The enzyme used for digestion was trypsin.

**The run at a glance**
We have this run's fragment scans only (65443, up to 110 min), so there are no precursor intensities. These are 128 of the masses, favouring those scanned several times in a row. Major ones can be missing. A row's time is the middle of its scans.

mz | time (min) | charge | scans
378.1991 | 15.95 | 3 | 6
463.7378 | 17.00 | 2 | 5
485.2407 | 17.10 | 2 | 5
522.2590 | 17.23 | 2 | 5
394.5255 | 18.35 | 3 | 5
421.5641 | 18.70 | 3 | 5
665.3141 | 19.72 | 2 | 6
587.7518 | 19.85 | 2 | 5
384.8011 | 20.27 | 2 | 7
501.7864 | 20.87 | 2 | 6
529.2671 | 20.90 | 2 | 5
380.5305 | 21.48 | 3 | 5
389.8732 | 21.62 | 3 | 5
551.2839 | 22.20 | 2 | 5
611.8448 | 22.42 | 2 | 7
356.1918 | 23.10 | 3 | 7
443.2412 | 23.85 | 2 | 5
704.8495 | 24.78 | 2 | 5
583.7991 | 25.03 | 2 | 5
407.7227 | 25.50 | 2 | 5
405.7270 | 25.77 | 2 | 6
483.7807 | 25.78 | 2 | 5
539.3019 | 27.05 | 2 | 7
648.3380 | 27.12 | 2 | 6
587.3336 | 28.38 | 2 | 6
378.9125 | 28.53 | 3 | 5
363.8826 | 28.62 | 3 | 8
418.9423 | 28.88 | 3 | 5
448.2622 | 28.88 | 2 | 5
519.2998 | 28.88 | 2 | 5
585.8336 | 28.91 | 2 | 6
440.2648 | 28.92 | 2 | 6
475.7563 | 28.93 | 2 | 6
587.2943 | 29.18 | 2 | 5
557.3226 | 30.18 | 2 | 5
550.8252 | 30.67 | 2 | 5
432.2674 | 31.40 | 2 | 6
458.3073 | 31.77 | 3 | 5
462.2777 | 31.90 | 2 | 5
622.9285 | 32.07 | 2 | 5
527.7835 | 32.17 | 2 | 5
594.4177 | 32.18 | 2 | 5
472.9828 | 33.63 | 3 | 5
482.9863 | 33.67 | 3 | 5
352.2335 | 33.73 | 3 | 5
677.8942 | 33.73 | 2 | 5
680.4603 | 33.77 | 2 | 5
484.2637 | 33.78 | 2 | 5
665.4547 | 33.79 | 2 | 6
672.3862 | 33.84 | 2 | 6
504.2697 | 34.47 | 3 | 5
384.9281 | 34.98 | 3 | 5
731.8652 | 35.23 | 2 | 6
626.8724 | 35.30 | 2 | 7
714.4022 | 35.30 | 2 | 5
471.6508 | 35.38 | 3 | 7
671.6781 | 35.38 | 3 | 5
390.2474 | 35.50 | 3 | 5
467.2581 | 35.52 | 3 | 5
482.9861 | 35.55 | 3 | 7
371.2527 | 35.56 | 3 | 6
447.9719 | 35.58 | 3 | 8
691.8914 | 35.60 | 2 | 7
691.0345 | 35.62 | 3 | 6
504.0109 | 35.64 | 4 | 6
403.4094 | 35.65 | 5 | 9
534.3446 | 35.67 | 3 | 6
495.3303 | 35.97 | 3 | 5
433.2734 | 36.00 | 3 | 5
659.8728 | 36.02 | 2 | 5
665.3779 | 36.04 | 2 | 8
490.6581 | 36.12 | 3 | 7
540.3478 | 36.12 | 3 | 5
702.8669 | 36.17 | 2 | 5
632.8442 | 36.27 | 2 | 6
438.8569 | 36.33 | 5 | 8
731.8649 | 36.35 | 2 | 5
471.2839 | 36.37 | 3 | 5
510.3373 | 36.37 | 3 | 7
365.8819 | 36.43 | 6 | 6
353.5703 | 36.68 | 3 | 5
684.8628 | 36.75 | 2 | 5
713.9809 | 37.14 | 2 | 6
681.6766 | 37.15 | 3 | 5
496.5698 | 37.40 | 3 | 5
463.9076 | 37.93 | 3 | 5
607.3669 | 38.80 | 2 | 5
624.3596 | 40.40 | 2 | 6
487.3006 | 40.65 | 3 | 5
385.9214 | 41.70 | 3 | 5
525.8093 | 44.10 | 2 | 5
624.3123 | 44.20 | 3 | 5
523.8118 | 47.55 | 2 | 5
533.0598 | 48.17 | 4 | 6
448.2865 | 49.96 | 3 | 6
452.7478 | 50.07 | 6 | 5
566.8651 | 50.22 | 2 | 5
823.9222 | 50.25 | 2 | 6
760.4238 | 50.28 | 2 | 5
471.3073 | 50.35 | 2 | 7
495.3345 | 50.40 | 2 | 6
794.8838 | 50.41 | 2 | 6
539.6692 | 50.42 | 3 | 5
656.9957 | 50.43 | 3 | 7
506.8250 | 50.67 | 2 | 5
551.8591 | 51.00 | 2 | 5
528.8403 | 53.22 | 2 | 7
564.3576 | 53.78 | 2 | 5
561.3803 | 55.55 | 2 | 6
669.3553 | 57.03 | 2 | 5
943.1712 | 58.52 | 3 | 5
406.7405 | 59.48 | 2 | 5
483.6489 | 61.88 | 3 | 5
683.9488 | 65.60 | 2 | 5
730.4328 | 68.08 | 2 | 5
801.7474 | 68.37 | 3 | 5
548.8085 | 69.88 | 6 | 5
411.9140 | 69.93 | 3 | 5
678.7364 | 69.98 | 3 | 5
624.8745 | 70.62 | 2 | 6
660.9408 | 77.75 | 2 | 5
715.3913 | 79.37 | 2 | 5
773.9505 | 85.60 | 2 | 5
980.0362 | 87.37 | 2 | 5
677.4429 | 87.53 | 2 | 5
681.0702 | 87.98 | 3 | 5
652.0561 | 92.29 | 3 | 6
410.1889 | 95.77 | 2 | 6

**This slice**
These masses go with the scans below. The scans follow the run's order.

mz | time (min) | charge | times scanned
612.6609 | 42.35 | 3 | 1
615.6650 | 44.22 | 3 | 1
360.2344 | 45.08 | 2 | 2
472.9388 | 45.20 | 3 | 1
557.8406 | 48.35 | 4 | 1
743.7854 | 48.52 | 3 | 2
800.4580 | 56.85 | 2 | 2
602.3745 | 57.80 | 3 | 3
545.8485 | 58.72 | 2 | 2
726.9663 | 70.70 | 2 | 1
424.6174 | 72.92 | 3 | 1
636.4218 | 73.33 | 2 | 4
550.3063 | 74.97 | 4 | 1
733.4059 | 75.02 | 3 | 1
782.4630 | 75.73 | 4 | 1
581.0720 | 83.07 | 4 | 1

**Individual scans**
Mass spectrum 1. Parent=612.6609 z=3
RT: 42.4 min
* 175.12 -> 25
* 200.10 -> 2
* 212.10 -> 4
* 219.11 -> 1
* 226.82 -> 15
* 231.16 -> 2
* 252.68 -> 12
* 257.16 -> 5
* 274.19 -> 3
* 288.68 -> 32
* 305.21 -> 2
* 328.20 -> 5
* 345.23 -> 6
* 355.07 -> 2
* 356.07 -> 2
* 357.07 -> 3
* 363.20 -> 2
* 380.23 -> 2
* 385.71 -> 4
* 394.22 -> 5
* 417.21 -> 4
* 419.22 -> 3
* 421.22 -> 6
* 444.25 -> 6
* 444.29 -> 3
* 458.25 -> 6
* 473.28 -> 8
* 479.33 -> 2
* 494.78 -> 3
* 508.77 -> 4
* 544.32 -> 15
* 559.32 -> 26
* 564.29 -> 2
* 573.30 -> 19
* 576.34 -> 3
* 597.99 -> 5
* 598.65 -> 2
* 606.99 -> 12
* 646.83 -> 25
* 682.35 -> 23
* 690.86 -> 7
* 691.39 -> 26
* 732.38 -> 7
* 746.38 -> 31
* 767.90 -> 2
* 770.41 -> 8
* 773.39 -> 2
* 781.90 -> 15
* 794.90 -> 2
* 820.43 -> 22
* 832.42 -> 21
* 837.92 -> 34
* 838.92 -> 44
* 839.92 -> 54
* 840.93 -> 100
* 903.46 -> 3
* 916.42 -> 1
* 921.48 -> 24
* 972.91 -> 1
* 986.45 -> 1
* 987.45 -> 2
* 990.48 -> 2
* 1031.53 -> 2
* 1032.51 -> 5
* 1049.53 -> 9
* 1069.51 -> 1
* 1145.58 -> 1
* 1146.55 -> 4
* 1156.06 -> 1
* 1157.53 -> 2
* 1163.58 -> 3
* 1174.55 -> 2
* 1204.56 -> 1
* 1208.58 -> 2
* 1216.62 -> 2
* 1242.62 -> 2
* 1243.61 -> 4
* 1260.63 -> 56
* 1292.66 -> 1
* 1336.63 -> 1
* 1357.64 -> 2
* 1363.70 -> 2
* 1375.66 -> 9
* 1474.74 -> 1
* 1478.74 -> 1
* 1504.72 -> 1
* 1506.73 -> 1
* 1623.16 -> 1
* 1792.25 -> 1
Interpretation: (+304.21)-RDPNQTEFAQAVR (confident)
Ions assigned: 175.12: y1, 200.10: AQ internal, 212.10: PN internal, 219.11: FA internal, 231.16: b1++, 257.16: y2-NH3, 274.19: y2, 288.68: b2++, 305.21: tag ion, 328.20: y3-NH3, 345.23: y3, 385.71: b4-NH3++, 394.22: b4++, 458.25: b5++, 473.28: y4, 508.77: b6++, 544.32: y5, 559.32: b2-NH3, 564.29: b7-H2O++, 573.30: b7++, 576.34: b2, 606.99: precursor-NH3+++, 646.83: b8++, 682.35: b9++, 691.39: y6, 746.38: b10++, 770.41: b4-NH3, 773.39: b11-NH3++, 781.90: b11++, 820.43: y7, 903.46: y8-H2O, 921.48: y8, 1031.53: y9-H2O, 1032.51: y9-NH3, 1049.53: y9, 1145.58: b7, 1146.55: y10-NH3, 1163.58: y10, 1242.62: y11-H2O, 1243.61: y11-NH3, 1260.63: y11, 1292.66: b8, 1357.64: y12-H2O, 1363.70: b9, 1375.66: y12

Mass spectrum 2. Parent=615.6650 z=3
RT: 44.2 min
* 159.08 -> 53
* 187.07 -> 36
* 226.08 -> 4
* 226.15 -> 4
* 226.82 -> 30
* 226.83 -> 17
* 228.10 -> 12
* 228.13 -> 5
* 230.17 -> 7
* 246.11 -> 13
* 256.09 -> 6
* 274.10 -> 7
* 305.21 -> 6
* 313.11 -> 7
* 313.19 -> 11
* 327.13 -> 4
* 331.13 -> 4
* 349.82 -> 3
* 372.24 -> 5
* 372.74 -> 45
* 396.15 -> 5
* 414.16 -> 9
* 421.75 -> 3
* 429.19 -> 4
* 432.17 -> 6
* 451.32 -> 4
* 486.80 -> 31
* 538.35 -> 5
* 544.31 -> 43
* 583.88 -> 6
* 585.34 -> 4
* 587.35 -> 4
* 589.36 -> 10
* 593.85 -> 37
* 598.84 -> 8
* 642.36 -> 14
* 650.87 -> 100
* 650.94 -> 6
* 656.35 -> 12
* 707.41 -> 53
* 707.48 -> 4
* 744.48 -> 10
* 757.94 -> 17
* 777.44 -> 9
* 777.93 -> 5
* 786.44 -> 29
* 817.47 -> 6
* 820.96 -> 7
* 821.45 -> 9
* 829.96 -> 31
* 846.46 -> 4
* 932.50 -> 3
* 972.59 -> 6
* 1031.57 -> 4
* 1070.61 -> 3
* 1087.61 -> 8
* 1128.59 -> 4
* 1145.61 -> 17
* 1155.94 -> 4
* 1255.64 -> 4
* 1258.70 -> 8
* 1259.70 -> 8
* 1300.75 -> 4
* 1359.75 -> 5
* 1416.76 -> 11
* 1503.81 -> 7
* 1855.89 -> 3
Interpretation: DASGTINVDIDHK(+304.21)R (confident)
Ions assigned: 159.08: a2, 187.07: b2, 228.13: IN internal, 246.11: a3, 256.09: b3-H2O, 274.10: b3, 305.21: tag ion, 313.11: b4-H2O, 331.13: b4, 372.74: y3++, 414.16: b5-H2O, 421.75: y4-NH3++, 432.17: b5, 486.80: y5++, 544.31: y6++, 593.85: y7++, 642.36: y8-NH3++, 650.87: y8++, 707.41: y9++, 744.48: y3, 757.94: y10++, 777.44: y11-H2O++, 777.93: y11-NH3++, 786.44: y11++, 820.96: y12-H2O++, 821.45: y12-NH3++, 829.96: y12++, 972.59: y5, 1087.61: y6

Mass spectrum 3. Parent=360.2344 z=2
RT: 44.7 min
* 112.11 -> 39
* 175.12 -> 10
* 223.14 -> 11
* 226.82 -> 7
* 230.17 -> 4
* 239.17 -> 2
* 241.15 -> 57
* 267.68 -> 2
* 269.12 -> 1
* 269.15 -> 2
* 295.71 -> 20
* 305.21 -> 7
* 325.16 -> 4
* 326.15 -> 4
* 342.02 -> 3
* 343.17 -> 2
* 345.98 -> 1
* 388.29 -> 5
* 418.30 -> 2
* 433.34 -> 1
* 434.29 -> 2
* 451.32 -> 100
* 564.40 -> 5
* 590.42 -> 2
Interpretation: no reliable match

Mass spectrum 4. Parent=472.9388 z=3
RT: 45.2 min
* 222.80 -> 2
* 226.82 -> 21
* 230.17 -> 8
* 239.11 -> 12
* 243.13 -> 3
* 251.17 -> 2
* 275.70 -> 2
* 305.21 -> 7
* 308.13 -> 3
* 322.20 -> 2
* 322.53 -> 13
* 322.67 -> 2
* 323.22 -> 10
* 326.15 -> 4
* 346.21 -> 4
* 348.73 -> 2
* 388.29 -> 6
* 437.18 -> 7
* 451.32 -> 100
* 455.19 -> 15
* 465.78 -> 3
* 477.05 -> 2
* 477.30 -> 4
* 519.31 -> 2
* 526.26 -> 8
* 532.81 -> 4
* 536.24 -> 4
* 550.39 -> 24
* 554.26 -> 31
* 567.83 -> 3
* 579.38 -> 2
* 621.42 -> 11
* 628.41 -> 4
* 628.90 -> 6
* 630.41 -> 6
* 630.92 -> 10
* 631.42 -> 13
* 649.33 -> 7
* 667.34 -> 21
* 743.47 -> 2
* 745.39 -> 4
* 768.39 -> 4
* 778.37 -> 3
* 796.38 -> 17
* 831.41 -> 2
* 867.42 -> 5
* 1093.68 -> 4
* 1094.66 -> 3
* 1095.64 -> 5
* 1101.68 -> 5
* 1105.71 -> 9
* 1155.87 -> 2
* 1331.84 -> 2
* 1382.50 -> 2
Interpretation: THSEVLEAVK(+304.21) (confident)
Ions assigned: 239.11: b2, 243.13: LE internal, 275.70: y2++, 305.21: tag ion, 308.13: b3-H2O, 326.15: b3, 437.18: b4-H2O, 451.32: y1, 455.19: b4, 526.26: a5, 536.24: b5-H2O, 550.39: y2, 554.26: b5, 621.42: y3, 649.33: b6-H2O, 667.34: b6, 768.39: a7, 778.37: b7-H2O, 796.38: b7, 867.42: b8

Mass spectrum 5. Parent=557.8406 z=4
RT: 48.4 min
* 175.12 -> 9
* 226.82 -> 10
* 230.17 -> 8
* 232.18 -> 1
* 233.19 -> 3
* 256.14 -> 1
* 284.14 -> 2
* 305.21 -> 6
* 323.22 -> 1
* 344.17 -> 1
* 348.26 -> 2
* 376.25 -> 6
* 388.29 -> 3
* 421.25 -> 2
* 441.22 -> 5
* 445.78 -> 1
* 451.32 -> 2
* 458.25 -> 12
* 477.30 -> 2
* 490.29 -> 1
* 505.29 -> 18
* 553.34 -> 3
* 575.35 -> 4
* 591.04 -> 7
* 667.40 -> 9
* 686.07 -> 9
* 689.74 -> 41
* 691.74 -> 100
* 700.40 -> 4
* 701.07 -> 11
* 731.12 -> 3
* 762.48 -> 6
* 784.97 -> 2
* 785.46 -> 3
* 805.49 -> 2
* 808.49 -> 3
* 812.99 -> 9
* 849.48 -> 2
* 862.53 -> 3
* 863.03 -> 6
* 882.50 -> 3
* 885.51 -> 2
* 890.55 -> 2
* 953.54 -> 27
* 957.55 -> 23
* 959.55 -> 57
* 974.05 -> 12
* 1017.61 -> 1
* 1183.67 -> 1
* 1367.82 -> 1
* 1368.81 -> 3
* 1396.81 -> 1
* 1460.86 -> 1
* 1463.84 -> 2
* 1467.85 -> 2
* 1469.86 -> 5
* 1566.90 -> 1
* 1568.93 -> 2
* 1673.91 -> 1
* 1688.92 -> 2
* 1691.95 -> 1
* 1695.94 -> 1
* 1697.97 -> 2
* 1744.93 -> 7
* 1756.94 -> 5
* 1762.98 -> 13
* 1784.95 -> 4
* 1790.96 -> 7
Interpretation: (+304.21)-AEVTGSGK(+304.21)K(+304.21)PWR (confident)
Ions assigned: 175.12: y1, 305.21: tag ion, 344.17: y2-NH3, 348.26: a1, 376.25: b1, 441.22: y3-NH3, 445.78: y4++, 458.25: y3, 477.30: a2, 505.29: b2, 553.34: precursor-H2O++++, 575.35: y10+++, 591.04: b9+++, 762.48: y8++, 812.99: y9++, 862.53: y10++, 890.55: y4

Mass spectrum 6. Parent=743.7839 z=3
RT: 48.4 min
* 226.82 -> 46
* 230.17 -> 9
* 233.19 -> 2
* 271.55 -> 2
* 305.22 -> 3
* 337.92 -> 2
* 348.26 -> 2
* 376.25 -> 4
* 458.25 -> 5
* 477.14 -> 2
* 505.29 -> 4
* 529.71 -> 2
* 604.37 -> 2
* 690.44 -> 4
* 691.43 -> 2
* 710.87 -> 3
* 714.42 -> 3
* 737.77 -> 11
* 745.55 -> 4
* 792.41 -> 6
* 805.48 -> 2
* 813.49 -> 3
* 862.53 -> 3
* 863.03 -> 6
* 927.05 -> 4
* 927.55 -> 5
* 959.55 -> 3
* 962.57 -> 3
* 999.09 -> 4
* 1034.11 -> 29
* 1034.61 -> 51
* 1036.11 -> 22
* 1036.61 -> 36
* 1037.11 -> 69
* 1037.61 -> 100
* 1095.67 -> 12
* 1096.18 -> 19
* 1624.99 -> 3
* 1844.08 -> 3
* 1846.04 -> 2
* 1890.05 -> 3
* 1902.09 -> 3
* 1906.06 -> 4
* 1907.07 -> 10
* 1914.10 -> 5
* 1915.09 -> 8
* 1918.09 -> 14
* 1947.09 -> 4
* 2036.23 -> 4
Interpretation: (+304.21)-AEVTGSGK(+304.21)K(+304.21)PWR with an M+1 precursor (likely)
Ions assigned: 305.22: tag ion, 348.26: a1, 376.25: b1, 458.25: y3, 505.29: b2, 604.37: b3, 690.44: y6++, 737.77: precursor-NH3+++, 862.53: y10++, 863.03: y10++ isotope, 927.05: y11++, 927.55: y11++ isotope, 1624.99: y9, 2036.23: b11-H2O

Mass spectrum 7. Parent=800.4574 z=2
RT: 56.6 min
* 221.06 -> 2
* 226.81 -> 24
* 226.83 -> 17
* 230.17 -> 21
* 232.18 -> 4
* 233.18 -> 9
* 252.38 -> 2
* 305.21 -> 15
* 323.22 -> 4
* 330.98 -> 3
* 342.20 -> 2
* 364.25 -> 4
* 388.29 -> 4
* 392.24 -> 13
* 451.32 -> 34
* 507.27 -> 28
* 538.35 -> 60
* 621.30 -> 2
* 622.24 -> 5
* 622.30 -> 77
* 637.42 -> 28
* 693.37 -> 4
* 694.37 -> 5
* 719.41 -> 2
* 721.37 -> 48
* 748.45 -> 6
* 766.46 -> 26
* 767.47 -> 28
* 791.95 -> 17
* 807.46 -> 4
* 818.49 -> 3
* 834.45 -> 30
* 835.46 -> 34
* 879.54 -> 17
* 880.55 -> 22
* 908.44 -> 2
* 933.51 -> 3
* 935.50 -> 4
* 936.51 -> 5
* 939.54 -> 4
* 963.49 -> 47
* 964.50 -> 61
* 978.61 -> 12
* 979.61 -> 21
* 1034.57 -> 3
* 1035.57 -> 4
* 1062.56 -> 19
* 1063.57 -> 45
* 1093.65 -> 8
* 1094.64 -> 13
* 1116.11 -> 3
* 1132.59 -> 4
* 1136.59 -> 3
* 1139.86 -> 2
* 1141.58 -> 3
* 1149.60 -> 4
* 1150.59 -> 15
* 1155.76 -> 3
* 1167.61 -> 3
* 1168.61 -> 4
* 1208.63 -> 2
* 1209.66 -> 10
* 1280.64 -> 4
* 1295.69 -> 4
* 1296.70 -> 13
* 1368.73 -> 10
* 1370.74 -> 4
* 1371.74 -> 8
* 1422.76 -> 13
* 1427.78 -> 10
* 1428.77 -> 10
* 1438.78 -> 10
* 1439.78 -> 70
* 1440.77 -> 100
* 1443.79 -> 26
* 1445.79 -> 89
Interpretation: (+304.21)-SDDVIEVSK(+304.21) (confident)
Ions assigned: 305.21: tag ion, 342.20: VIE internal, 364.25: a1, 392.24: b1, 451.32: y1, 507.27: b2, 538.35: y2, 622.30: b3, 637.42: y3, 693.37: a4, 721.37: b4, 748.45: y4-H2O, 766.46: y4, 791.95: precursor-NH3++, 834.45: b5, 879.54: y5, 935.50: a6, 936.51: a6 isotope, 963.49: b6, 978.61: y6, 1034.57: a7, 1035.57: a7 isotope, 1062.56: b7, 1093.65: y7, 1149.60: b8

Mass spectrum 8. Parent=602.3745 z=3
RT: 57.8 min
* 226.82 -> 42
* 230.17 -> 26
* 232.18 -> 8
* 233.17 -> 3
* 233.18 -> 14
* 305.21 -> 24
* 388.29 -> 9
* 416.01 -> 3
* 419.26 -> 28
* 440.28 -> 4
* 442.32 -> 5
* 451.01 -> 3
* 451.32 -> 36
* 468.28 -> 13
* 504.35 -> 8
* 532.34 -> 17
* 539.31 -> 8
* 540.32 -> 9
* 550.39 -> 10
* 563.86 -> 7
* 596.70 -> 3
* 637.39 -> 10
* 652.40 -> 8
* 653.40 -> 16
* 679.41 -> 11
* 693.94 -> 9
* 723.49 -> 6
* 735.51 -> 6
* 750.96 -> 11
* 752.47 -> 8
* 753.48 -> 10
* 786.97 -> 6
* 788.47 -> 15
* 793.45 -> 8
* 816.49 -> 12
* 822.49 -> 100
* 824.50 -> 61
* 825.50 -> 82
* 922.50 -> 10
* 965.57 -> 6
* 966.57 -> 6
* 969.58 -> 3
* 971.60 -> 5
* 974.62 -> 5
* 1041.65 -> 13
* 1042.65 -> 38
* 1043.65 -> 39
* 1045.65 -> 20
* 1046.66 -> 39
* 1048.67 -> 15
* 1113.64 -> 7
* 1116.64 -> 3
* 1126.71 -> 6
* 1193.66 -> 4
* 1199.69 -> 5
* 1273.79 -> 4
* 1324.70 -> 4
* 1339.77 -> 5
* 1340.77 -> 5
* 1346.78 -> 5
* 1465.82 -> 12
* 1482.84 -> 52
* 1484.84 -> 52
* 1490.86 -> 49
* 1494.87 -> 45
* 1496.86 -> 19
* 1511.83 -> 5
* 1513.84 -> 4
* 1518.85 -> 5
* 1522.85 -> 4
Interpretation: (+304.21)-NLFNEK(+304.21)K(+304.21) (probable)
Ions assigned: 305.21: tag ion, 419.26: b1, 442.32: y2++, 451.32: y1, 504.35: a2, 532.34: b2, 563.86: y4++, 596.70: precursor-NH3+++, 637.39: y5++, 679.41: b3, 693.94: y6++, 793.45: b4, 922.50: b5, 1126.71: y4, 1273.79: y5

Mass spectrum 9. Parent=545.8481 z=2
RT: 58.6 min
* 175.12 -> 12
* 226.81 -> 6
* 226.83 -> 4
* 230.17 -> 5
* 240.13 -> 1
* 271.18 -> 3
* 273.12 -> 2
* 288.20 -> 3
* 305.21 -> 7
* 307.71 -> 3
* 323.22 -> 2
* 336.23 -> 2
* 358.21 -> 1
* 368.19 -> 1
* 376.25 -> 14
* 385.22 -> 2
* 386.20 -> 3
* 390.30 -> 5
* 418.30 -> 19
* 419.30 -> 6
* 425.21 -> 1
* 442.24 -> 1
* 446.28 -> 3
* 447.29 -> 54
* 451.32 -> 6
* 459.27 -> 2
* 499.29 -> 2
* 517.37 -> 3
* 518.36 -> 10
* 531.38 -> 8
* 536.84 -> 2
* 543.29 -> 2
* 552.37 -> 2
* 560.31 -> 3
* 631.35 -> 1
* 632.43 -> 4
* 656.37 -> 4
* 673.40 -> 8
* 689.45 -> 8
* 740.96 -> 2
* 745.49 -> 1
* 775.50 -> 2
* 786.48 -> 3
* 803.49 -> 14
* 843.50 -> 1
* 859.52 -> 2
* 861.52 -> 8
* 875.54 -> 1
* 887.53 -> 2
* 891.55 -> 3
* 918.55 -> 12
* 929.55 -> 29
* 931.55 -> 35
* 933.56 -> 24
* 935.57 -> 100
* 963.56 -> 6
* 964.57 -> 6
Interpretation: (+304.21)-ILTGNIR (confident)
Ions assigned: 175.12: y1, 271.18: y2-NH3, 273.12: TGN internal, 288.20: y2, 305.21: tag ion, 385.22: y3-NH3, 386.20: LTGN internal, 390.30: a1, 418.30: b1, 442.24: y4-NH3, 459.27: y4, 531.38: b2, 536.84: precursor-H2O++, 543.29: y5-NH3, 560.31: y5, 632.43: b3, 656.37: y6-NH3, 673.40: y6, 689.45: b4, 775.50: a5, 803.49: b5

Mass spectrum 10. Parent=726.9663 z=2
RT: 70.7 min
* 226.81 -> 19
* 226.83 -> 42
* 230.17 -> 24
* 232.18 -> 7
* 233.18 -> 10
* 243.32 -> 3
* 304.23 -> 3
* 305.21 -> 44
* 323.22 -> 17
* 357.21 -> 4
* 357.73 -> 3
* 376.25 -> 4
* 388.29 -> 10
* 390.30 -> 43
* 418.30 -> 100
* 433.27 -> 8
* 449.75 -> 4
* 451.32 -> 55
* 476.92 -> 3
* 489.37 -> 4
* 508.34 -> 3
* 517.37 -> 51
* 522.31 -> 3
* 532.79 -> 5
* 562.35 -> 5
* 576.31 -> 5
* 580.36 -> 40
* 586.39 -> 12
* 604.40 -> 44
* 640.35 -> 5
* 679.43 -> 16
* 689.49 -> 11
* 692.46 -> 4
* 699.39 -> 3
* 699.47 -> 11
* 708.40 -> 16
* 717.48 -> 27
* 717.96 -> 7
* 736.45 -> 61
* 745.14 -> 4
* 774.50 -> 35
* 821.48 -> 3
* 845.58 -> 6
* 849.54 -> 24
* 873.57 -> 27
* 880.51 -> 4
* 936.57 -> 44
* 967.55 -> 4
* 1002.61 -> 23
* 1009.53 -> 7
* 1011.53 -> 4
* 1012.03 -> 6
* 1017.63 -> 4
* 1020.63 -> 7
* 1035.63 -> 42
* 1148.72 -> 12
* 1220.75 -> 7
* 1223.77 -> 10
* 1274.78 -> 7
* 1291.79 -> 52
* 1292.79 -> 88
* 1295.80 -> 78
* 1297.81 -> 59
Interpretation: (+304.21)-IVSLGVEK(+304.21) (confident)
Ions assigned: 305.21: tag ion, 357.21: VSLG internal, 390.30: a1, 418.30: b1, 451.32: y1, 489.37: a2, 517.37: b2, 562.35: y2-H2O, 580.36: y2, 586.39: b3-H2O, 604.40: b3, 679.43: y3, 689.49: a4, 699.47: b4-H2O, 717.48: b4, 717.96: precursor-H2O++, 736.45: y4, 774.50: b5, 849.54: y5, 873.57: b6, 936.57: y6, 1002.61: b7, 1017.63: y7-H2O, 1035.63: y7

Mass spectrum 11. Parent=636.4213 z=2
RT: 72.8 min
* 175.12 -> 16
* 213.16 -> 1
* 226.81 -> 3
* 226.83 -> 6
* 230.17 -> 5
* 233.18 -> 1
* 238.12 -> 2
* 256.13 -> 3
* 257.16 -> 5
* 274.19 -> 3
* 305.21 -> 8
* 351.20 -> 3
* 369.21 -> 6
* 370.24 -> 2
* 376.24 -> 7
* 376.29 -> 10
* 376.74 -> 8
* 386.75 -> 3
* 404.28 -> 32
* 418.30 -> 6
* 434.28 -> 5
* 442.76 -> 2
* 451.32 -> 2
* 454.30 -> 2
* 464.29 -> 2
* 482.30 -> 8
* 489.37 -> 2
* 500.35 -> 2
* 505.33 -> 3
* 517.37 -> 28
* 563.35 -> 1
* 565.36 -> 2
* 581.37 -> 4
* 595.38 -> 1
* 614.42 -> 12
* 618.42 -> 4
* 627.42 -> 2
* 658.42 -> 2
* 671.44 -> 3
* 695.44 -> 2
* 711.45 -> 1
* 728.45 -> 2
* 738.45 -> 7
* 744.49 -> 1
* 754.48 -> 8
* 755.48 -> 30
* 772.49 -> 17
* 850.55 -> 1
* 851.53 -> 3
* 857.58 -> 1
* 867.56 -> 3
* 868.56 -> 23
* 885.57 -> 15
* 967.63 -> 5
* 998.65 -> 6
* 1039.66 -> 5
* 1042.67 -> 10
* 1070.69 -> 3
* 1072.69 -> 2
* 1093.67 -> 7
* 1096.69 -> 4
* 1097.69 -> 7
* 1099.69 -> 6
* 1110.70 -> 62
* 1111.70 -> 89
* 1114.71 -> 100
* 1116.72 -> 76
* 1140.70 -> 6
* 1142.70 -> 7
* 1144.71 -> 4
Interpretation: (+304.21)-VLPGTIIVR (confident)
Ions assigned: 175.12: y1, 238.12: PGT-H2O internal, 256.13: PGT internal, 257.16: y2-NH3, 274.19: y2, 305.21: tag ion, 369.21: LPGT internal, 370.24: y3-NH3, 376.29: a1, 404.28: b1, 482.30: PGTII internal, 489.37: a2, 500.35: y4, 517.37: b2, 581.37: PGTIIV internal, 614.42: b3, 627.42: precursor-H2O++, 658.42: y6, 671.44: b4, 738.45: y7-NH3, 744.49: a5, 754.48: b5-H2O, 755.48: y7, 772.49: b5, 850.55: y8-H2O, 851.53: y8-NH3, 857.58: a6, 867.56: b6-H2O, 868.56: y8, 885.57: b6, 998.65: b7

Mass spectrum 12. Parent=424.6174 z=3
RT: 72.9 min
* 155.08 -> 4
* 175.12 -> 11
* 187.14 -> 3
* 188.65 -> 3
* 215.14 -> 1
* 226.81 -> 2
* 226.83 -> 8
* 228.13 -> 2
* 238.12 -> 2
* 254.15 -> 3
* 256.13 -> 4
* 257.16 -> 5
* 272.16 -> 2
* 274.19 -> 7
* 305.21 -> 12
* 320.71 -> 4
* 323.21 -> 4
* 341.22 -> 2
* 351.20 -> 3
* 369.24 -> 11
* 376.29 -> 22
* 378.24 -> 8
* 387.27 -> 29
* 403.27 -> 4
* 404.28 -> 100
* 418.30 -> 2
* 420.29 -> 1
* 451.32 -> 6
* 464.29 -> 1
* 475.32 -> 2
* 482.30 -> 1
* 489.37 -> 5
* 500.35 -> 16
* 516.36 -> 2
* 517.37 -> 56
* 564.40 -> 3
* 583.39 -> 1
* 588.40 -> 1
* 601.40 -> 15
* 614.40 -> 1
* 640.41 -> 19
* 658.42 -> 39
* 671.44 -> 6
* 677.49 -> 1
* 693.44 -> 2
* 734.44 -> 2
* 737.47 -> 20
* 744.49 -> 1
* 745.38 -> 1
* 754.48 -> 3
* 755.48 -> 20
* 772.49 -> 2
The same neutral mass as scan 11, at another charge and at about the same time. The peaks in common include scan 11's b2, b4, b5, y1, y2, y4, y6 and y7.
Interpretation: (+304.21)-VLPGTIIVR (confident)
Ions assigned: 155.08: PG internal, 175.12: y1, 187.14: TI-CO internal, 215.14: TI internal, 238.12: PGT-H2O internal, 254.15: GTI-H2O internal, 256.13: PGT internal, 257.16: y2-NH3, 272.16: GTI internal, 274.19: y2, 305.21: tag ion, 320.71: y6-H2O++, 369.24: y7-H2O++, 376.29: a1, 378.24: y7++, 387.27: y3, 404.28: b1, 482.30: PGTII internal, 489.37: a2, 500.35: y4, 517.37: b2, 583.39: y5-H2O, 601.40: y5, 640.41: y6-H2O, 658.42: y6, 671.44: b4, 737.47: y7-H2O, 744.49: a5, 754.48: b5-H2O, 755.48: y7, 772.49: b5

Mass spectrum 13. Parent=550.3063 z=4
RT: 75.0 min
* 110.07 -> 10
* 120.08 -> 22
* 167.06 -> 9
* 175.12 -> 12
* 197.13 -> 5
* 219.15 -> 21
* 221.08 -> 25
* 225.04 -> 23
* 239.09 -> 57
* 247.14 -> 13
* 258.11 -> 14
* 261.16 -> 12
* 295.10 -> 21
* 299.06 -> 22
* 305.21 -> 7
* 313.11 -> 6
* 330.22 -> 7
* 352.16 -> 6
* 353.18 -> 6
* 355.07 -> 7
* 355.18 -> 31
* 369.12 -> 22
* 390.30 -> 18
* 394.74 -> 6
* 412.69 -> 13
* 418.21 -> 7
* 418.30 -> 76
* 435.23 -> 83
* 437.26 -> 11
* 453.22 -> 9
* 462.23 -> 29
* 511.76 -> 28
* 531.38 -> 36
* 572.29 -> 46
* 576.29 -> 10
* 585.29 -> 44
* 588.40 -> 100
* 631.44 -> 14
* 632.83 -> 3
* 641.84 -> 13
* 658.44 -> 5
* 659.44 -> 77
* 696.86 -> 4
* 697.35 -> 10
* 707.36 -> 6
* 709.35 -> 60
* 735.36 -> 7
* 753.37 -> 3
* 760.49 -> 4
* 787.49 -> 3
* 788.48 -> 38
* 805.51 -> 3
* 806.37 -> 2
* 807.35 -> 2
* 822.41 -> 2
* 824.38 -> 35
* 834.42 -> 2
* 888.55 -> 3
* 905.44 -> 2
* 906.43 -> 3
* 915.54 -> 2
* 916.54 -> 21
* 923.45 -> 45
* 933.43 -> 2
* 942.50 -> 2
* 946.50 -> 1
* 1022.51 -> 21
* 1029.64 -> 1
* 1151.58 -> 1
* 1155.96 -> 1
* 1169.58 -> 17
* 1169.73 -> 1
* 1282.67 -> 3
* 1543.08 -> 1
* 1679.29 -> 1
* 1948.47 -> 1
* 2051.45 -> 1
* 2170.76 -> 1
Interpretation: (+304.21)-LLGAEQIFVVDHHPYR (confident)
Ions assigned: 110.07: imm(H), 120.08: imm(F), 175.12: y1, 219.15: FV-CO internal, 247.14: FV internal, 258.11: EQ internal, 261.16: IF internal, 305.21: tag ion, 352.16: VDH internal, 355.18: y5++, 390.30: a1, 412.69: y6++, 418.21: y3-NH3, 418.30: b1, 435.23: y3, 453.22: y7-H2O++, 462.23: y7++, 511.76: y8++, 531.38: b2, 572.29: y4, 576.29: y9-H2O++, 585.29: y9++, 588.40: b3, 631.44: a4, 632.83: y10-H2O++, 641.84: y10++, 659.44: b4, 696.86: y11-H2O++, 697.35: y11-NH3++, 709.35: y5, 760.49: a5, 788.48: b5, 806.37: y6-H2O, 807.35: y6-NH3, 824.38: y6, 834.42: y14++, 888.55: a6, 905.44: y7-H2O, 906.43: y7-NH3, 916.54: b6, 923.45: y7, 1022.51: y8, 1151.58: y9-H2O, 1169.58: y9, 1282.67: y10

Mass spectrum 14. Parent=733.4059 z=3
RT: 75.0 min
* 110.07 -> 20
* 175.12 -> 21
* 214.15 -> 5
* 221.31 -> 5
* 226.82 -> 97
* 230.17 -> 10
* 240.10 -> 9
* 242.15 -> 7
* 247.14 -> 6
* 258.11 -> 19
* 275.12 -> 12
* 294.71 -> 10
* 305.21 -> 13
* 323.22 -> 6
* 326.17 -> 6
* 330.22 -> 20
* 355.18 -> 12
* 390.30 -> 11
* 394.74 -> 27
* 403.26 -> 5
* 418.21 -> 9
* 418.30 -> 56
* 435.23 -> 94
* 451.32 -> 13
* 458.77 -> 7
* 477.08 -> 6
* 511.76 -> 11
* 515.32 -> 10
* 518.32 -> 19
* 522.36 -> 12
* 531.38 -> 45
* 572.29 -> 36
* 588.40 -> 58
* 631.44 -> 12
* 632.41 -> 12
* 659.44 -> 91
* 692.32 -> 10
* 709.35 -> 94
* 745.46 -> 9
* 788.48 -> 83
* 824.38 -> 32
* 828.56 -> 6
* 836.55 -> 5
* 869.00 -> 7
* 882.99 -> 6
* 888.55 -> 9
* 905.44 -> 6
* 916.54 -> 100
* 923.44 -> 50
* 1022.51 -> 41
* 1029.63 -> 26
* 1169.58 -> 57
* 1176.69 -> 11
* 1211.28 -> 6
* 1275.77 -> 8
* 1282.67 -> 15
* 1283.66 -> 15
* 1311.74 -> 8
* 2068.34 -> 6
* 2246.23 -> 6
The same neutral mass as scan 13, in a different charge state and at about the same time. The peaks in common include scan 13's y5, y5++, y6, y7, y8, y8++, y9 and y10.
Interpretation: (+304.21)-LLGAEQIFVVDHHPYR (confident)
Ions assigned: 110.07: imm(H), 175.12: y1, 214.15: QI-CO internal, 240.10: EQ-H2O internal, 242.15: QI internal, 247.14: FV internal, 258.11: EQ internal, 275.12: HH internal, 305.21: tag ion, 355.18: y5++, 390.30: a1, 418.21: y3-NH3, 418.30: b1, 435.23: y3, 511.76: y8++, 531.38: b2, 572.29: y4, 588.40: b3, 631.44: a4, 659.44: b4, 692.32: y5-NH3, 709.35: y5, 788.48: b5, 824.38: y6, 888.55: a6, 905.44: y7-H2O, 916.54: b6, 923.44: y7, 1022.51: y8, 1029.63: b7, 1169.58: y9, 1176.69: b8, 1275.77: b9, 1282.67: y10, 1283.66: y10 isotope

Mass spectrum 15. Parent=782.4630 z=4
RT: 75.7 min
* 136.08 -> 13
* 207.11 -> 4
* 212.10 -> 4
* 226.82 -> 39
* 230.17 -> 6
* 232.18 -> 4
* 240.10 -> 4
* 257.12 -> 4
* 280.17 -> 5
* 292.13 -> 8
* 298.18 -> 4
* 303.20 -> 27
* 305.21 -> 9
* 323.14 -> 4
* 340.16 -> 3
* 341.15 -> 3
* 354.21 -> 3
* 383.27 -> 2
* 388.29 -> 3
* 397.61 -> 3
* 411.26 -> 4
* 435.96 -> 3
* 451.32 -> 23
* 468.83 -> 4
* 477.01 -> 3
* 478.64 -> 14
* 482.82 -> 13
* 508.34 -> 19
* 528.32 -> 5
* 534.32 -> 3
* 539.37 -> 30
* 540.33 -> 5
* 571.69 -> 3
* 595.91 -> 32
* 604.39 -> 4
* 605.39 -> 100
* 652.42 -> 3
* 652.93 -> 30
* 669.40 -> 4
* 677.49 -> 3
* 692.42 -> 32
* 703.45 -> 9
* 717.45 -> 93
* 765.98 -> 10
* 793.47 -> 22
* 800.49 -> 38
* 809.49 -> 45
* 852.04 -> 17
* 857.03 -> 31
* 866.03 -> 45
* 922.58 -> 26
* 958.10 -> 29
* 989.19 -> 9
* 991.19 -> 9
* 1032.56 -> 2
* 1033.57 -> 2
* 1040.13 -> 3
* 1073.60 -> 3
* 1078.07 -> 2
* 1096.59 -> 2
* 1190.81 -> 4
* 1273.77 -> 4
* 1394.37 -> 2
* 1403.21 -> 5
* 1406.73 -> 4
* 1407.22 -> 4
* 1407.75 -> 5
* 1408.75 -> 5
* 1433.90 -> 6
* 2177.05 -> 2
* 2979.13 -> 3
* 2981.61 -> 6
Interpretation: (+304.21)-GK(+304.21)GIILNEPSLIAYQQTSPGK(+304.21) (confident)
Ions assigned: 136.08: imm(Y), 257.12: QQ internal, 280.17: PSL-H2O internal, 292.13: YQ internal, 298.18: PSL internal, 303.20: y3++, 305.21: tag ion, 323.14: NEP-H2O internal, 341.15: NEP internal, 411.26: PSLI internal, 451.32: y1, 482.82: b4++, 508.34: y2, 539.37: b5++, 595.91: b6++, 605.39: y3, 652.93: b7++, 692.42: y4, 717.45: b8++, 765.98: b9++, 793.47: y5, 800.49: b10-H2O++, 809.49: b10++, 857.03: b11-H2O++, 866.03: b11++, 922.58: b12++, 958.10: b13++, 1032.56: y7-NH3, 1033.57: y7-NH3 isotope, 1190.81: b6, 1433.90: b8

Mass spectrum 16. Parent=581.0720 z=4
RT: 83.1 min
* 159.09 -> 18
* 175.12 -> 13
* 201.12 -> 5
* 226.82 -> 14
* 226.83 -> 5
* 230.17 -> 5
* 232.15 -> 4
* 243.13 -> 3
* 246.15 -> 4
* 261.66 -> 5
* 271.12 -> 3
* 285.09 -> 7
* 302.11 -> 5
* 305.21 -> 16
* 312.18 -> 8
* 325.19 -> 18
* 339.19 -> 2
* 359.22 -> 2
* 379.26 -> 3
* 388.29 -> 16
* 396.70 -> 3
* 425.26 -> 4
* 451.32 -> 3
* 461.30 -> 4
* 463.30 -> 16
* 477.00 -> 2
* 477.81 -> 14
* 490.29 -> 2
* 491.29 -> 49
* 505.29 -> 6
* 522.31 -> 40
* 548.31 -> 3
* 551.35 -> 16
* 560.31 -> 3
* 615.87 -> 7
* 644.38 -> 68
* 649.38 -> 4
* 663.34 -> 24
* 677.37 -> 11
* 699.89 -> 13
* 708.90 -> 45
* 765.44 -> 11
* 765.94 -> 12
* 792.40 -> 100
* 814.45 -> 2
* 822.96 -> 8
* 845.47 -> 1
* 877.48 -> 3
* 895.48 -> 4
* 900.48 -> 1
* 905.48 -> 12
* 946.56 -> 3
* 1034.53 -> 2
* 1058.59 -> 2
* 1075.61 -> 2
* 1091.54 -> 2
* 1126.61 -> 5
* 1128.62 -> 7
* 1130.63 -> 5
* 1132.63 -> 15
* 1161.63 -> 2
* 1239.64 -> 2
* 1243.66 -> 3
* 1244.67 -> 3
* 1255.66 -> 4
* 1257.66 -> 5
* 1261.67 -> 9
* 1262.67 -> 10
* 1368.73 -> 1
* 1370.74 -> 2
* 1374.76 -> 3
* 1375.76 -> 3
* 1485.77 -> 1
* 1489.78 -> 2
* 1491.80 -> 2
Interpretation: (+304.21)-WWDLEGEFK(+304.21)PLHR (confident)
Ions assigned: 159.09: imm(W), 175.12: y1, 243.13: LE internal, 261.66: y4++, 302.11: WD internal, 305.21: tag ion, 312.18: y2, 425.26: y3, 463.30: a1, 477.81: y5++, 491.29: b1, 505.29: y4-NH3, 522.31: y4, 551.35: y6++, 615.87: y7++, 644.38: y8++, 649.38: a2, 677.37: b2, 699.89: y9-H2O++, 708.90: y9++, 765.44: y10++, 765.94: y10++ isotope, 792.40: b3, 814.45: y11-NH3++, 822.96: y11++, 877.48: a4, 900.48: b9++, 905.48: b4, 1034.53: b5, 1091.54: b6

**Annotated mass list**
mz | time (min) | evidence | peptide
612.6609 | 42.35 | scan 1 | (+304.21)-RDPNQTEFAQAVR
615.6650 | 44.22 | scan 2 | DASGTINVDIDHK(+304.21)R
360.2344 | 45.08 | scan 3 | unknown
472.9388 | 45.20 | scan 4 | THSEVLEAVK(+304.21)
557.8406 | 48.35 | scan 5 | (+304.21)-AEVTGSGK(+304.21)K(+304.21)PWR
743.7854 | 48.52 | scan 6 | (+304.21)-AEVTGSGK(+304.21)K(+304.21)PWR with an M+1 precursor (uncertain)
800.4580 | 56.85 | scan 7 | (+304.21)-SDDVIEVSK(+304.21)
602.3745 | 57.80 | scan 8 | (+304.21)-NLFNEK(+304.21)K(+304.21)
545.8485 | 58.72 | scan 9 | (+304.21)-ILTGNIR
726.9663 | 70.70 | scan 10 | (+304.21)-IVSLGVEK(+304.21)
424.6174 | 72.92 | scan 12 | (+304.21)-VLPGTIIVR
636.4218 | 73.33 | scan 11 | (+304.21)-VLPGTIIVR
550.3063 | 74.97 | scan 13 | (+304.21)-LLGAEQIFVVDHHPYR
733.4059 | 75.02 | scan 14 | (+304.21)-LLGAEQIFVVDHHPYR
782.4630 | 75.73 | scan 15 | (+304.21)-GK(+304.21)GIILNEPSLIAYQQTSPGK(+304.21)
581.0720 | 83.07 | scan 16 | (+304.21)-WWDLEGEFK(+304.21)PLHR